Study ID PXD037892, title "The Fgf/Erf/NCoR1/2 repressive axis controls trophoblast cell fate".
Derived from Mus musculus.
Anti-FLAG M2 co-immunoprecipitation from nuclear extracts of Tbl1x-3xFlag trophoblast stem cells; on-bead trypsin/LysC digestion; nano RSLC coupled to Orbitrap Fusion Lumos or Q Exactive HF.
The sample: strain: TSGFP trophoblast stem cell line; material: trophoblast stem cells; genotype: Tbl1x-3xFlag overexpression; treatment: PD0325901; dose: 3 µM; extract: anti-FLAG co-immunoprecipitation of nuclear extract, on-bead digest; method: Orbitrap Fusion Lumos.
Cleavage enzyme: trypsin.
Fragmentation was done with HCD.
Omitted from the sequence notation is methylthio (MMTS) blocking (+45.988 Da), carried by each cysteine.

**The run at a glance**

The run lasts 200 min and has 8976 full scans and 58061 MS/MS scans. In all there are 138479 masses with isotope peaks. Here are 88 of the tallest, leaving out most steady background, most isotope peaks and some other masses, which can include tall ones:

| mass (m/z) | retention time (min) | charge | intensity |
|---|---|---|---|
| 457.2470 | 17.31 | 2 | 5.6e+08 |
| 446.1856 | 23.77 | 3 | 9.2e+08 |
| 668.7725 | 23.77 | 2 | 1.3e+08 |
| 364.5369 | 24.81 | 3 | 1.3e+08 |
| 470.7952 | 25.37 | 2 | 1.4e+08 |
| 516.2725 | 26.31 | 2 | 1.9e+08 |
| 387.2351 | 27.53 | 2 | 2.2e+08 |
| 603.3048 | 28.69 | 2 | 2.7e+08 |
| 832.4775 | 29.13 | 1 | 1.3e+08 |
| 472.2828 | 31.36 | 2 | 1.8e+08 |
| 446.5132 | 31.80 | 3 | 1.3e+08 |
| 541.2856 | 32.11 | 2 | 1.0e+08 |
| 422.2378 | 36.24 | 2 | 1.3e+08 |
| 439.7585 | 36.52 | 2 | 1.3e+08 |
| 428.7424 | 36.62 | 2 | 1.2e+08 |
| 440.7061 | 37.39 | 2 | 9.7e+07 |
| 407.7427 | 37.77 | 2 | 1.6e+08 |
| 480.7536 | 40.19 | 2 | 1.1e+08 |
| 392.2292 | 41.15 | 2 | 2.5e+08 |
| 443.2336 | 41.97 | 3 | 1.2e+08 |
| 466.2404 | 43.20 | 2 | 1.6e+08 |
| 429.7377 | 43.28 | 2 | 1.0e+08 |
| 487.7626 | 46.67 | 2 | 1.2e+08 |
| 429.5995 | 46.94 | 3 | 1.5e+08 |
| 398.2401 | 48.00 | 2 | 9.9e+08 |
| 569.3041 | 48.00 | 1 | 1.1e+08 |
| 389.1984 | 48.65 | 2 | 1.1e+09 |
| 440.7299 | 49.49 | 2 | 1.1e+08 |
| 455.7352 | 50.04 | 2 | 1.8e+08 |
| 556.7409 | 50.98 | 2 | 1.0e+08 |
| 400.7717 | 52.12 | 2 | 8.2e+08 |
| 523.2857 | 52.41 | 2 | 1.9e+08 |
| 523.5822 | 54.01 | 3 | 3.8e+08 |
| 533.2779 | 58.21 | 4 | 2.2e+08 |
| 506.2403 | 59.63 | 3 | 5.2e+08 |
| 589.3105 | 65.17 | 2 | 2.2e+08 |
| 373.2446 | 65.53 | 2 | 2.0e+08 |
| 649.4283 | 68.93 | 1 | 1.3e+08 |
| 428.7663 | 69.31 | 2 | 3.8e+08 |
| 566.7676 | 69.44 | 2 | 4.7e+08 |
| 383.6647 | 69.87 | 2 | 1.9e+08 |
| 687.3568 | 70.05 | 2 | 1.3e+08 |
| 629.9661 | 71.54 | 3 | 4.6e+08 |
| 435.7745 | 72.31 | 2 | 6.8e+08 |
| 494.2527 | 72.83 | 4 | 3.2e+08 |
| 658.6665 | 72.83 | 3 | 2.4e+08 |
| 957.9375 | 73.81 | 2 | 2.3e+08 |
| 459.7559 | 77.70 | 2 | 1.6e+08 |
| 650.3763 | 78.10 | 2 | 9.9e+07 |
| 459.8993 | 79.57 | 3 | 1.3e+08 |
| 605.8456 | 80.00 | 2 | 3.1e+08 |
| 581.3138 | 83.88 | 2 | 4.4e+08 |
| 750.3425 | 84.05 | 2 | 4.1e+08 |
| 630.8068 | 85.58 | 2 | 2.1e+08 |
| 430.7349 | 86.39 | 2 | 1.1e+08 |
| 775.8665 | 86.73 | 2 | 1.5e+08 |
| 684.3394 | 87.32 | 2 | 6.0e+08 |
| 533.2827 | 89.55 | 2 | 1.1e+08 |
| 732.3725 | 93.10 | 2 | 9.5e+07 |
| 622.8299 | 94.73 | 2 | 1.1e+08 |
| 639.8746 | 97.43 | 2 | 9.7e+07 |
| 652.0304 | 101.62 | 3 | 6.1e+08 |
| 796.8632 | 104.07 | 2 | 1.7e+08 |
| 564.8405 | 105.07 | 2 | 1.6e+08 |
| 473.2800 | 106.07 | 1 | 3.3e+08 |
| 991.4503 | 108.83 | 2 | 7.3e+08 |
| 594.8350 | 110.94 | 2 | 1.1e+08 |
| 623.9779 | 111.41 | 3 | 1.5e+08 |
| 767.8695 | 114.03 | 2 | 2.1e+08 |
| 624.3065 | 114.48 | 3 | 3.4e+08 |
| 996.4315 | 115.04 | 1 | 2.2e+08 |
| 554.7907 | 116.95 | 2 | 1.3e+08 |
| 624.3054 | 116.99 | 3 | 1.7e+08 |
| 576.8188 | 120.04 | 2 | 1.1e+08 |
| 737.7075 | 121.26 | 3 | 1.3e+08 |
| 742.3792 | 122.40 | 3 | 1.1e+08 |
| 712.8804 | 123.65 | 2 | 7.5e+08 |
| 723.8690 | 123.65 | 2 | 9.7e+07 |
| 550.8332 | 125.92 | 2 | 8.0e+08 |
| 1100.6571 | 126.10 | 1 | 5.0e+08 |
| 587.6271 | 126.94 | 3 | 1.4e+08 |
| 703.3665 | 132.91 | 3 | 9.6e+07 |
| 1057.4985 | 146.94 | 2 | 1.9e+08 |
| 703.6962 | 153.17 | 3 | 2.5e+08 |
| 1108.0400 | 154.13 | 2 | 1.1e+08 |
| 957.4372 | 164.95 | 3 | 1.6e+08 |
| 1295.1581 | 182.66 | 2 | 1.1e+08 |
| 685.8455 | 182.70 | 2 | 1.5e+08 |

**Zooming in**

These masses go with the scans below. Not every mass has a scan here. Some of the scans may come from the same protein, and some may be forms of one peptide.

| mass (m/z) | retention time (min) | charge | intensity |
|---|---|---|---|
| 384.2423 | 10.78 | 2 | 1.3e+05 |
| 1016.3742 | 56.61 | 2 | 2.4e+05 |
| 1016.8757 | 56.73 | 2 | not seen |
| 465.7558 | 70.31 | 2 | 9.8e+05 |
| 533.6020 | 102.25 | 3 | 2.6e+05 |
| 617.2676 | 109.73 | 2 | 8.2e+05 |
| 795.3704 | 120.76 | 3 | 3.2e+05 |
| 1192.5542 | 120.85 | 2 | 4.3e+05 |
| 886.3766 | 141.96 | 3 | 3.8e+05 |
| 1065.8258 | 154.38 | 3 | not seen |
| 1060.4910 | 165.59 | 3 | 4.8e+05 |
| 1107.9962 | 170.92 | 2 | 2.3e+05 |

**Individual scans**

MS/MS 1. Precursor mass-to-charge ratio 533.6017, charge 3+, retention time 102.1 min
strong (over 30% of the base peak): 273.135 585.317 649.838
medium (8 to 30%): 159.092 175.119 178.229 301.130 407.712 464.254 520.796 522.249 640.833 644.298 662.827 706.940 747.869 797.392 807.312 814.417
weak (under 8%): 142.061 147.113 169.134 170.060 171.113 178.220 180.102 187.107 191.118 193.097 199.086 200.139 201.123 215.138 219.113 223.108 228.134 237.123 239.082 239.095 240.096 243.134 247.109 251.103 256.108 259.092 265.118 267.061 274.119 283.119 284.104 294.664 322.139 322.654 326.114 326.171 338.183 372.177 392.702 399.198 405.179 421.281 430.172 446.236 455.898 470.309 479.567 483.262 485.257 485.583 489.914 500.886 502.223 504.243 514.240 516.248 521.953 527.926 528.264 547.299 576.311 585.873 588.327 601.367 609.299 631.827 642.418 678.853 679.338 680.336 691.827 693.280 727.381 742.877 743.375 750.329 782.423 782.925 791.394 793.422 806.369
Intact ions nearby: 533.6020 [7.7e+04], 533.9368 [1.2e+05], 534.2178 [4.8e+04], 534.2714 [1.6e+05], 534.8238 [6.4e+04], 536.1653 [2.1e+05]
Peak assignments:
mz,ion
175.12,y1 +R
588.33,y4 +EQR
294.66,y4 2+
814.42,y6 +PE
407.71,y6 2+
464.25,y7 2+ +I
520.80,y8 2+ +I
585.32,y9 2+ +E
649.84,y10 2+ +E
742.88,y11 2+ +W
301.13,b2 +NW
430.17,b3 +E
797.39,y6-NH3
399.20,y6-NH3 2+
576.31,y9-H2O 2+
640.83,y10-H2O 2+
283.12,b2-H2O
284.10,b2-NH3
273.14,a2
527.93,prec-NH3 3+
215.14,int(EI-CO)
243.13,int(EI)
259.09,int(EE)
372.18,int(EEI)
159.09,Imm-W
528.26,prec-NH3 3+ iso1
743.38,y11 2+ iso1
Leading candidate: NWEEIIPEEQRR - very strong, 99%

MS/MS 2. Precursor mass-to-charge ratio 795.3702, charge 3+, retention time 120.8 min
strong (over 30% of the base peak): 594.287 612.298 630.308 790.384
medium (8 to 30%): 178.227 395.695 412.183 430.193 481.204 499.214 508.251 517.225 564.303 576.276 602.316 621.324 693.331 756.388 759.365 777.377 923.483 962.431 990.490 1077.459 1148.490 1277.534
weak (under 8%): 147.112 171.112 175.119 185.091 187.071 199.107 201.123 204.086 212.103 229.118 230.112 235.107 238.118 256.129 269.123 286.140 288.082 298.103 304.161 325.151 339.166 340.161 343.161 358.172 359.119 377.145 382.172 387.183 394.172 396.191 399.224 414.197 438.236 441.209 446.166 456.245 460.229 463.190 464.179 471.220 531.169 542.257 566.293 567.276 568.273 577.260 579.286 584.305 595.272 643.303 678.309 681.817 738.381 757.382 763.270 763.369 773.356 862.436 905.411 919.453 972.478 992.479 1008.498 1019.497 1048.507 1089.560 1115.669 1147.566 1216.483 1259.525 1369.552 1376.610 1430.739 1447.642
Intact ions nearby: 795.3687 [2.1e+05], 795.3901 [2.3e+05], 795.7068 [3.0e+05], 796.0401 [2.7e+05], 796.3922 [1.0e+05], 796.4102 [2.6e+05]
Peak assignments:
mz,ion
175.12,y1 +R
304.16,y2 +E
508.25,y4 +GF
579.29,y5 +A
693.33,y6 +N
790.38,y7 +P
395.70,y7 2+
905.41,y8 +D
962.43,y9 +G
1077.46,y10 +D
1148.49,y11 +A
1277.53,y12 +E
1376.61,y13 +V
1447.64,y14 +A
230.11,b3 +GAT
358.17,b5 +GA
1008.50,b11
773.36,y7-NH3
387.18,y7-NH3 2+
1259.53,y12-H2O
212.10,b3-H2O
269.12,b4-H2O
340.16,b5-H2O
441.21,b6-H2O
542.26,b7-H2O
643.30,b8-H2O
756.39,b9-H2O
919.45,b10-H2O
990.49,b11-H2O
1089.56,b12-H2O
288.08,int(DGD)
359.12,int(ADGD)
Leading candidate: GATGATTTIYAVEADGDPNAGFER - very strong, 99%
Apparently also in the isolation window: ALQEGAEIVVCTPGR, charge 2, m/z 794.89; its peaks: y6 678.31, y7 777.38, y9 1019.50, y11 1147.57

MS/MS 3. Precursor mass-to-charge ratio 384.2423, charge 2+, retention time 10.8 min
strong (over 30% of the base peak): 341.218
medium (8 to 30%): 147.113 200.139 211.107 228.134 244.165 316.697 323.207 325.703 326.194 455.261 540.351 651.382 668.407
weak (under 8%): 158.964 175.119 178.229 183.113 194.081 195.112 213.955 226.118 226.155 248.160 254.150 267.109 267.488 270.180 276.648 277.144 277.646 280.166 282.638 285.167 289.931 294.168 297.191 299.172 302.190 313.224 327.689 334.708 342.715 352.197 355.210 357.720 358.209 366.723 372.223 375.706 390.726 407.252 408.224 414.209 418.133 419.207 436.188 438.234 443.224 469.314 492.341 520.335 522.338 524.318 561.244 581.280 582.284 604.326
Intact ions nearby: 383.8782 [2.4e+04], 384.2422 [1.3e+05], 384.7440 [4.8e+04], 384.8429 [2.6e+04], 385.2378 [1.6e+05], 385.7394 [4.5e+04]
Peak assignments:
mz,ion
147.11,y1 +K
244.17,y2 +P
341.22,y3 +P
469.31,y4 +K
540.35,y5 +A
668.41,y6 +Q
334.71,y6 2+
228.13,b2 +VQ
299.17,b3 +A
524.32,b5 +KP
226.16,y2-H2O
323.21,y3-H2O
651.38,y6-NH3
326.19,y6-NH3 2+
211.11,b2-NH3
254.15,b5-NH3 2+
200.14,a2
195.11,int(PP)
297.19,int(AKP)
Leading candidate: VQAKPPK - very strong, 99%

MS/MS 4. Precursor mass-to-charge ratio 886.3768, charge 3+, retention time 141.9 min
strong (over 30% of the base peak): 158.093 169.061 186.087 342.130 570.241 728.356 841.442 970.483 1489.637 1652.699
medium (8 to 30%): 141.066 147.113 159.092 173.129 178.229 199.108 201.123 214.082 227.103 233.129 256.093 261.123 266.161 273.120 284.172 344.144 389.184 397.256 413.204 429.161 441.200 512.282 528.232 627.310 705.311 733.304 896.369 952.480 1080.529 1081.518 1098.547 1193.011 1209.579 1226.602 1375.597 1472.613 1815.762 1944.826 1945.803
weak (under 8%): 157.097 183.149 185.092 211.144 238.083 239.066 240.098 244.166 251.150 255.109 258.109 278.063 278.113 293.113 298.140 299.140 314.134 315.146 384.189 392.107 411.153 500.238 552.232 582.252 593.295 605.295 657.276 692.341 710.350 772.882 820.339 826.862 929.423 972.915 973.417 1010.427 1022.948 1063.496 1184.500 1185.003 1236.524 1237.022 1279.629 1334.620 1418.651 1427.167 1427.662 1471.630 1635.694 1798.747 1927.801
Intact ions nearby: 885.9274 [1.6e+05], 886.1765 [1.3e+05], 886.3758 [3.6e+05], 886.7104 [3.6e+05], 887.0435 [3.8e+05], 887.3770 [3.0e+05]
Peak assignments:
mz,ion
147.11,y1 +K
284.17,y2 +H
397.26,y3 +L
512.28,y4 +D
627.31,y5 +D
728.36,y6 +T
841.44,y7 +L
970.48,y8 +E
1098.55,y9 +Q
1226.60,y10 +Q
1375.60,y11 +C
1489.64,y12 +N
1652.70,y13 +Y
826.86,y13 2+
1815.76,y14 +Y
1944.83,y15 +E
972.92,y15 2+
1193.01,y19 2+
1236.52,y20 2+ +S
186.09,b2 +NA
273.12,b3 +S
266.16,y2-H2O
710.35,y6-H2O
952.48,y8-H2O
1080.53,y9-H2O
1081.52,y9-NH3
1209.58,y10-NH3
605.30,y10-NH3 2+
1471.63,y12-H2O
1472.61,y12-NH3
1798.75,y14-NH3
1184.50,y19-NH3 2+
169.06,b2-NH3
255.11,b3-H2O
256.09,b3-NH3
158.09,a2
157.10,int(SP-CO)
185.09,int(SP)
199.11,int(PE-CO)
227.10,int(PE)
240.10,int(QE-H2O)
251.15,int(LH)
258.11,int(QE)
278.06,int(CQ)
278.11,int(YN)
293.11,int(EY)
314.13,int(SPE)
342.13,int(PED)
344.14,int(EDV)
392.11,int(NCQ)
429.16,int(SPED)
441.20,int(PEDV)
570.24,int(PEDVE)
733.30,int(PEDVEY)
973.42,y15 2+ iso1
1185.00,y19-NH3 2+ iso1
1237.02,y20 2+ iso1
Leading candidate: NASPEDVEYYNCQQELTDDLHK - very strong, 99%

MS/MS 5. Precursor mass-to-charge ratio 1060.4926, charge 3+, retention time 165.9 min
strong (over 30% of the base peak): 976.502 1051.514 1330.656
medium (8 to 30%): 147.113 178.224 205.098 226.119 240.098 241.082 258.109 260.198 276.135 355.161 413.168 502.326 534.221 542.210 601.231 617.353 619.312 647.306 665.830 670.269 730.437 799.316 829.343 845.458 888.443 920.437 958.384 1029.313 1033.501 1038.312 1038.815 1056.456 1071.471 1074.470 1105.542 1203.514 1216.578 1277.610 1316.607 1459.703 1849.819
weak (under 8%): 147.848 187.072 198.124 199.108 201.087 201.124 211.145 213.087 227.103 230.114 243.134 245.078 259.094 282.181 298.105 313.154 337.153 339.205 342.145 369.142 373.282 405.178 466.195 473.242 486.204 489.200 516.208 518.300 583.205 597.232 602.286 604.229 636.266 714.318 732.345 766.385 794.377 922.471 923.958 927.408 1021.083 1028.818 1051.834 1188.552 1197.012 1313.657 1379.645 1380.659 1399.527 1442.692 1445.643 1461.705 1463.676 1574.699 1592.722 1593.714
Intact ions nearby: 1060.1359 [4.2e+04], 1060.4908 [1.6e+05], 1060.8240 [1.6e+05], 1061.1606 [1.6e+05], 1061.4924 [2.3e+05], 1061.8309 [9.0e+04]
Peak assignments:
mz,ion
147.11,y1 +K
260.20,y2 +L
373.28,y3 +I
502.33,y4 +E
617.35,y5 +D
730.44,y6 +I
845.46,y7 +D
976.50,y8 +M
1105.54,y9 +E
1330.66,y11 +PQ
665.83,y11 2+
1459.70,y12 +E
205.10,b2 +FG
276.14,b3 +A
405.18,b4 +E
534.22,b5 +E
647.31,b6 +L
794.38,b7 +F
922.47,b8 +K
1051.51,b9 +E
1277.61,b11 +PE
1463.68,b13 +GE
732.35,b13 2+
1592.72,b14 +E
1849.82,b16 +QE
1216.58,y10-NH3
1379.65,y23-NH3 2+
516.21,b5-H2O
1033.50,b9-H2O
1574.70,b14-H2O
619.31,a6
766.39,a7
187.07,int(EG)
198.12,int(PQ-CO)
199.11,int(EP-CO)
201.09,int(AE)
226.12,int(PQ)
227.10,int(EP)
230.11,int(EQ-CO)
240.10,int(EQ-H2O)
241.08,int(EE-H2O)
243.13,int(EL)
245.08,int(DE)
258.11,int(EQ)
259.09,int(EE)
337.15,int(QEP-H2O)
355.16,int(QEP)
413.17,int(EPEG)
486.20,int(PQEM)
489.20,int(EMDI)
518.30,int(ELFK)
542.21,int(PEGEE)
601.23,int(PQEMD)
670.27,int(PEGEEQ)
714.32,int(PQEMDI)
1593.71,b14 iso1
Leading candidate: FGAEELFKEPEGEEQEPQEMDIDEILK - very strong, 99%

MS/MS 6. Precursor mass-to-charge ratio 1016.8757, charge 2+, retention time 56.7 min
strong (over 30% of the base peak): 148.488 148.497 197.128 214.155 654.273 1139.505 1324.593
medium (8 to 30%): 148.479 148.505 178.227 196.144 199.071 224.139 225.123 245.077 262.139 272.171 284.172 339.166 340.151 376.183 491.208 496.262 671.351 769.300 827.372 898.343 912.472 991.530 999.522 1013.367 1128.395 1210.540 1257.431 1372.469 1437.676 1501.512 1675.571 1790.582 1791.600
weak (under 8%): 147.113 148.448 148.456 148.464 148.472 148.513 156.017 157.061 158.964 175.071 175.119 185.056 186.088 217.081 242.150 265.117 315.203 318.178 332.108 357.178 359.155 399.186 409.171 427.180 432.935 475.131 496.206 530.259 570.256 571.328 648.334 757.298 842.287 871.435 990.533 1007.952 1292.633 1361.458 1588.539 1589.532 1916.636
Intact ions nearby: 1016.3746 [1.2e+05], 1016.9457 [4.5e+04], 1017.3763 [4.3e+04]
Peak assignments:
mz,ion
147.11,y1 +K
262.14,y2 +D
376.18,y3 +N
491.21,y4 +D
654.27,y5 +Y
769.30,y6 +D
898.34,y7 +E
1013.37,y8 +D
1128.40,y9 +D
1257.43,y10 +E
1372.47,y11 +D
1501.51,y12 +E
1588.54,y13 +S
1675.57,y14 +S
1790.58,y15 +D
242.15,b2 +QI
357.18,b3 +D
359.16,y3-NH3
224.14,b2-H2O
225.12,b2-NH3
339.17,b3-H2O
340.15,b3-NH3
427.18,b4-NH3
757.30,b7-H2O
1361.46,b12-NH3
214.16,a2
332.11,int(SED)
475.13,int(DEDD)
1589.53,y13 iso1
1791.60,y15 iso1
Leading candidate: QIDSSEDEDDEDYDNDK isolated at M+1 - very strong, 99%

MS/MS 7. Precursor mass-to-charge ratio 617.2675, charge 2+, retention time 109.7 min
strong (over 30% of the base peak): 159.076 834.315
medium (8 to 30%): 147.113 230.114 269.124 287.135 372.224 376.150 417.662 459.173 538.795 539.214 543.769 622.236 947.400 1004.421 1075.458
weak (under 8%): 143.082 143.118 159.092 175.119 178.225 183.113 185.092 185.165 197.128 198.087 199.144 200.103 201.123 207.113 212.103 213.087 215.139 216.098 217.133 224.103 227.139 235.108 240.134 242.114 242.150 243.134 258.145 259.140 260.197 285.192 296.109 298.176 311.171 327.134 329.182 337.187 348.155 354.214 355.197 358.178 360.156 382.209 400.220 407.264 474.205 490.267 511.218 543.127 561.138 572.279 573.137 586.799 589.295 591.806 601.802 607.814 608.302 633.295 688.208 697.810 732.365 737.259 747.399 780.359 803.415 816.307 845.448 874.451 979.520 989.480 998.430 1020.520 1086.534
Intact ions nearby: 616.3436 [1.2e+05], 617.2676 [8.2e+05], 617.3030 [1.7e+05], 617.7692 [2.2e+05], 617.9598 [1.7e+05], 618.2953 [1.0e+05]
Peak assignments:
mz,ion
147.11,y1 +K
296.11,y2 +C
459.17,y3 +Y
622.24,y4 +Y
737.26,y5 +D
834.32,y6 +P
417.66,y6 2+
947.40,y7 +L
474.21,y7 2+
1004.42,y8 +G
1075.46,y9 +A
159.08,b2 +SA
230.11,b3 +A
287.14,b4 +G
400.22,b5 +L
816.31,y6-H2O
212.10,b3-H2O
269.12,b4-H2O
382.21,b5-H2O
259.14,a4
372.22,a5
143.08,int(AA)
185.09,int(PD-CO)
200.10,int(AAG)
213.09,int(PD)
242.15,int(AGL)
327.13,int(YY)
376.15,int(PDY)
539.21,int(PDYY)
688.21,int(PDYYC)
Leading candidate: SAAGLPDYYCK - very strong, 99%

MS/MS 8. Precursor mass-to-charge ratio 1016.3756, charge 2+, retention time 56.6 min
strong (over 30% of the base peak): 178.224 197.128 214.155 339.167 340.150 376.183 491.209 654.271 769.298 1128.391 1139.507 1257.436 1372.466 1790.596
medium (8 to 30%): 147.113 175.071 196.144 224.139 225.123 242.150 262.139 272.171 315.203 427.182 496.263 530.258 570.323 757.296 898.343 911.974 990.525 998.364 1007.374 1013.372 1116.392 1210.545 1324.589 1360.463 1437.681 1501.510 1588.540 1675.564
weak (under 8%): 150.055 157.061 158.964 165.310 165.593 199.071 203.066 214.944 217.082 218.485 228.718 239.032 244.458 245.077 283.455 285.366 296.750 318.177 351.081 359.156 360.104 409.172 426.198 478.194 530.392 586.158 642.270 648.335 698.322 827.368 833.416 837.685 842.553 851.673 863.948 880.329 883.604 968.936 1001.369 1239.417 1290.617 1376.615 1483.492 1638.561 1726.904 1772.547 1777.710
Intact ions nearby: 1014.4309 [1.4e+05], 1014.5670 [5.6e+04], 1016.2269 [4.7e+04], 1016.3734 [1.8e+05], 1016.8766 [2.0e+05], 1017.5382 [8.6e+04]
Peak assignments:
mz,ion
147.11,y1 +K
262.14,y2 +D
376.18,y3 +N
491.21,y4 +D
654.27,y5 +Y
769.30,y6 +D
898.34,y7 +E
1013.37,y8 +D
1128.39,y9 +D
1257.44,y10 +E
1372.47,y11 +D
1501.51,y12 +E
1588.54,y13 +S
1675.56,y14 +S
1790.60,y15 +D
242.15,b2 +QI
359.16,y3-NH3
880.33,y7-H2O
1239.42,y10-H2O
1483.49,y12-H2O
224.14,b2-H2O
225.12,b2-NH3
339.17,b3-H2O
340.15,b3-NH3
426.20,b4-H2O
427.18,b4-NH3
642.27,b6-H2O
757.30,b7-H2O
1001.37,b9-H2O
1116.39,b10-H2O
1360.46,b12-H2O
1638.56,b14-H2O
214.16,a2
1007.37,prec-H2O 2+
157.06,int(SS-H2O)
175.07,int(SS)
199.07,int(SE-H2O)
203.07,int(DS)
217.08,int(SE)
245.08,int(ED)
360.10,int(DED)
Leading candidate: QIDSSEDEDDEDYDNDK - very strong, 99%

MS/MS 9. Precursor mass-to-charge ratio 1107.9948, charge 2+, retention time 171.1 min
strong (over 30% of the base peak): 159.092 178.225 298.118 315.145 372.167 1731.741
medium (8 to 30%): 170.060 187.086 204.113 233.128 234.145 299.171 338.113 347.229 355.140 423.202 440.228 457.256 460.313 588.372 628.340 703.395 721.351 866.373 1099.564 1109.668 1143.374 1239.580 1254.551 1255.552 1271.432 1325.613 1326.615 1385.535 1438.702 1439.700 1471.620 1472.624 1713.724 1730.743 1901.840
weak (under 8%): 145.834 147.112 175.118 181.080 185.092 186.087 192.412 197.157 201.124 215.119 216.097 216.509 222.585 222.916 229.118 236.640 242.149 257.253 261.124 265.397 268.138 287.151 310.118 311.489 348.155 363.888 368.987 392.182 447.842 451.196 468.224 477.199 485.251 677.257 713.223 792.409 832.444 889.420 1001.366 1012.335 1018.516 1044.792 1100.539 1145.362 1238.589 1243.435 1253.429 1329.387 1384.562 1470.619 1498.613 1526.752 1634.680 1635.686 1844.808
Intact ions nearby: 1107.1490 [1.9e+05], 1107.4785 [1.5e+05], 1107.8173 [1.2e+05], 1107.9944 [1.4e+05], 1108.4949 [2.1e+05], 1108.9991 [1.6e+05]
Peak assignments:
mz,ion
147.11,y1 +K
234.15,y2 +S
347.23,y3 +I
460.31,y4 +L
588.37,y6 +GA
703.40,y7 +D
832.44,y8 +E
1018.52,y9 +W
1254.55,y11 +CS
1470.62,y13 +SE
1730.74,y15 +PY
315.15,b2 +WQ
372.17,b3 +G
485.25,b4 +L
1713.72,y15-NH3
298.12,b2-NH3
355.14,b3-NH3
468.22,b4-NH3
287.15,a2
457.26,a4
186.09,int(QG)
201.12,int(IS)
233.13,int(PY-CO)
242.15,int(GAL)
261.12,int(PY)
299.17,int(QGL)
348.16,int(PYS)
477.20,int(PYSE)
713.22,int(PYSECS)
159.09,Imm-W
1255.55,y11 iso1
Leading candidate: WQGLPYSECSWEDGALISK - very strong, 99%

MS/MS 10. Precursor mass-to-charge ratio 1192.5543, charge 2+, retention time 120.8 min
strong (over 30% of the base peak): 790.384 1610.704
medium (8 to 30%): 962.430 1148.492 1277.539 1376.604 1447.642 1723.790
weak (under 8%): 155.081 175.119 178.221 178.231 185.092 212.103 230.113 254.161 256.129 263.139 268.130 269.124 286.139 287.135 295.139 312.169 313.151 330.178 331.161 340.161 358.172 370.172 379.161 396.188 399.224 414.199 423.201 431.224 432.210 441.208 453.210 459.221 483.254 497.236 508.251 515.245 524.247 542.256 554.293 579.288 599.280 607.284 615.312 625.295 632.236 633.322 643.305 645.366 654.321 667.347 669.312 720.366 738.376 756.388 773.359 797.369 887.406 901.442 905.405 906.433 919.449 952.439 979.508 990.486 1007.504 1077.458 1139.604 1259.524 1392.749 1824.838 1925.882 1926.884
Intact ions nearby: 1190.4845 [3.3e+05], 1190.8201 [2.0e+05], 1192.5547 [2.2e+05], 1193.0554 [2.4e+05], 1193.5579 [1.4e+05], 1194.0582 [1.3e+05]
Same neutral mass as scan 2, at another charge and at about the same time. Shared peaks include that scan's y7, y8, y9, y10, y11, y12, y13 and y14.
Peak assignments:
mz,ion
175.12,y1 +R
508.25,y4 +GFE
579.29,y5 +A
790.38,y7 +PN
905.41,y8 +D
962.43,y9 +G
1077.46,y10 +D
1148.49,y11 +A
1277.54,y12 +E
1376.60,y13 +V
1447.64,y14 +A
1610.70,y15 +Y
1723.79,y16 +I
1824.84,y17 +T
1925.88,y18 +T
230.11,b3 +GAT
287.14,b4 +G
358.17,b5 +A
459.22,b6 +T
773.36,y7-NH3
887.41,y8-H2O
1259.52,y12-H2O
212.10,b3-H2O
269.12,b4-H2O
340.16,b5-H2O
441.21,b6-H2O
542.26,b7-H2O
643.31,b8-H2O
756.39,b9-H2O
919.45,b10-H2O
990.49,b11-H2O
330.18,a5
431.22,a6
331.16,int(TGAT)
1926.88,y18 iso1
Leading candidate: GATGATTTIYAVEADGDPNAGFER - very strong, 99%

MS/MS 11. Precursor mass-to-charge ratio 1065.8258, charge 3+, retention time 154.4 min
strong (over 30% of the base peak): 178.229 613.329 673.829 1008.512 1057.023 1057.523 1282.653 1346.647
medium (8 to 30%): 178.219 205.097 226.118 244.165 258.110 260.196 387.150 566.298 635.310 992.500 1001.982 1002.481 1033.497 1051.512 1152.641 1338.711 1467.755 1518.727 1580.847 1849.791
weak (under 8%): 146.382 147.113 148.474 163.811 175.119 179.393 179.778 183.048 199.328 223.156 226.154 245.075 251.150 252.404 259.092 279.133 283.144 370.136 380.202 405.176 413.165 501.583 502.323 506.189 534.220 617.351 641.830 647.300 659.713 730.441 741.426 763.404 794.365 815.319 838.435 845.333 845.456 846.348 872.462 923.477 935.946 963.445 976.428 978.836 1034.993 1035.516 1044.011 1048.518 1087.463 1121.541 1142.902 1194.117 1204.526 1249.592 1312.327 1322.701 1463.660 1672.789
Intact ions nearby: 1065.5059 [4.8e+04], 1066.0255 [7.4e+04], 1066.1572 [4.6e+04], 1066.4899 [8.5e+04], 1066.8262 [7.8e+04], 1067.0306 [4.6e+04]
Relative to scan 5, the neutral mass is about 16.00 Da heavier. The peaks in common include that scan's b13, b16, y1, y2, y4, y5, y6 and y7. Shifted by that mass, divided by the ion's charge: scan 5's y8 to 992.50, y9 to 1121.54, y11 to 1346.65, y11 2+ to 673.83.
Peak assignments:
mz,ion
147.11,y1 +K
260.20,y2 +L
502.32,y4 +EI
617.35,y5 +D
730.44,y6 +I
845.46,y7 +D
992.50,y8 +M(+15.99)
1121.54,y9 +E
1249.59,y10 +Q
1346.65,y11 +P
673.83,y11 2+
205.10,b2 +FG
405.18,b4 +AE
534.22,b5 +E
647.30,b6 +L
794.37,b7 +F
1051.51,b9 +KE
1463.66,b13
1849.79,b16 +EQE
1282.65,y11-CH4SO
641.83,y11-CH4SO 2+
1033.50,b9-H2O
258.11,int(GAE)
387.15,int(EEQ)
413.17,int(EPEG)
Leading candidate: FGAEELFKEPEGEEQEPQEM(+15.99)DIDEILK - very strong, 99%

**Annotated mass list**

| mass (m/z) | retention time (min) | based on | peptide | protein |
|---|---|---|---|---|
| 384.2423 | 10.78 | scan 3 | VQAKPPK | Chd1 |
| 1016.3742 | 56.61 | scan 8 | QIDSSEDEDDEDYDNDK | Chd1 |
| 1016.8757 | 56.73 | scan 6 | QIDSSEDEDDEDYDNDK isolated at M+1 | Chd1 |
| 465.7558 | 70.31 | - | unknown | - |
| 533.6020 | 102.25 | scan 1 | NWEEIIPEEQRR | Chd1 |
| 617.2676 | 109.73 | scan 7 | SAAGLPDYYCK | Chd1 |
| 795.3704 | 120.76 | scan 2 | GATGATTTIYAVEADGDPNAGFER | Chd1 |
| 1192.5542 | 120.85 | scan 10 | GATGATTTIYAVEADGDPNAGFER | Chd1 |
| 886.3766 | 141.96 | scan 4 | NASPEDVEYYNCQQELTDDLHK | Chd1 |
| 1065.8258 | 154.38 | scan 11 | FGAEELFKEPEGEEQEPQEM(+15.99)DIDEILK | Chd1 |
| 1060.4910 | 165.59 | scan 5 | FGAEELFKEPEGEEQEPQEMDIDEILK | Chd1 |
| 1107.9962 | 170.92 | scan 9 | WQGLPYSECSWEDGALISK | Chd1 |

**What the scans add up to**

- Scans 1, 2, 3, 4, 5, 6, 7, 8, 9, 10 and 11: 8 peptides of Chromodomain-helicase-DNA-binding protein 1 (Chd1, P40201). These scans cover residues 74-80, 211-227, 284-307, 363-384, 400-429, 969-995 and 1040-1051 of its 1711 residues.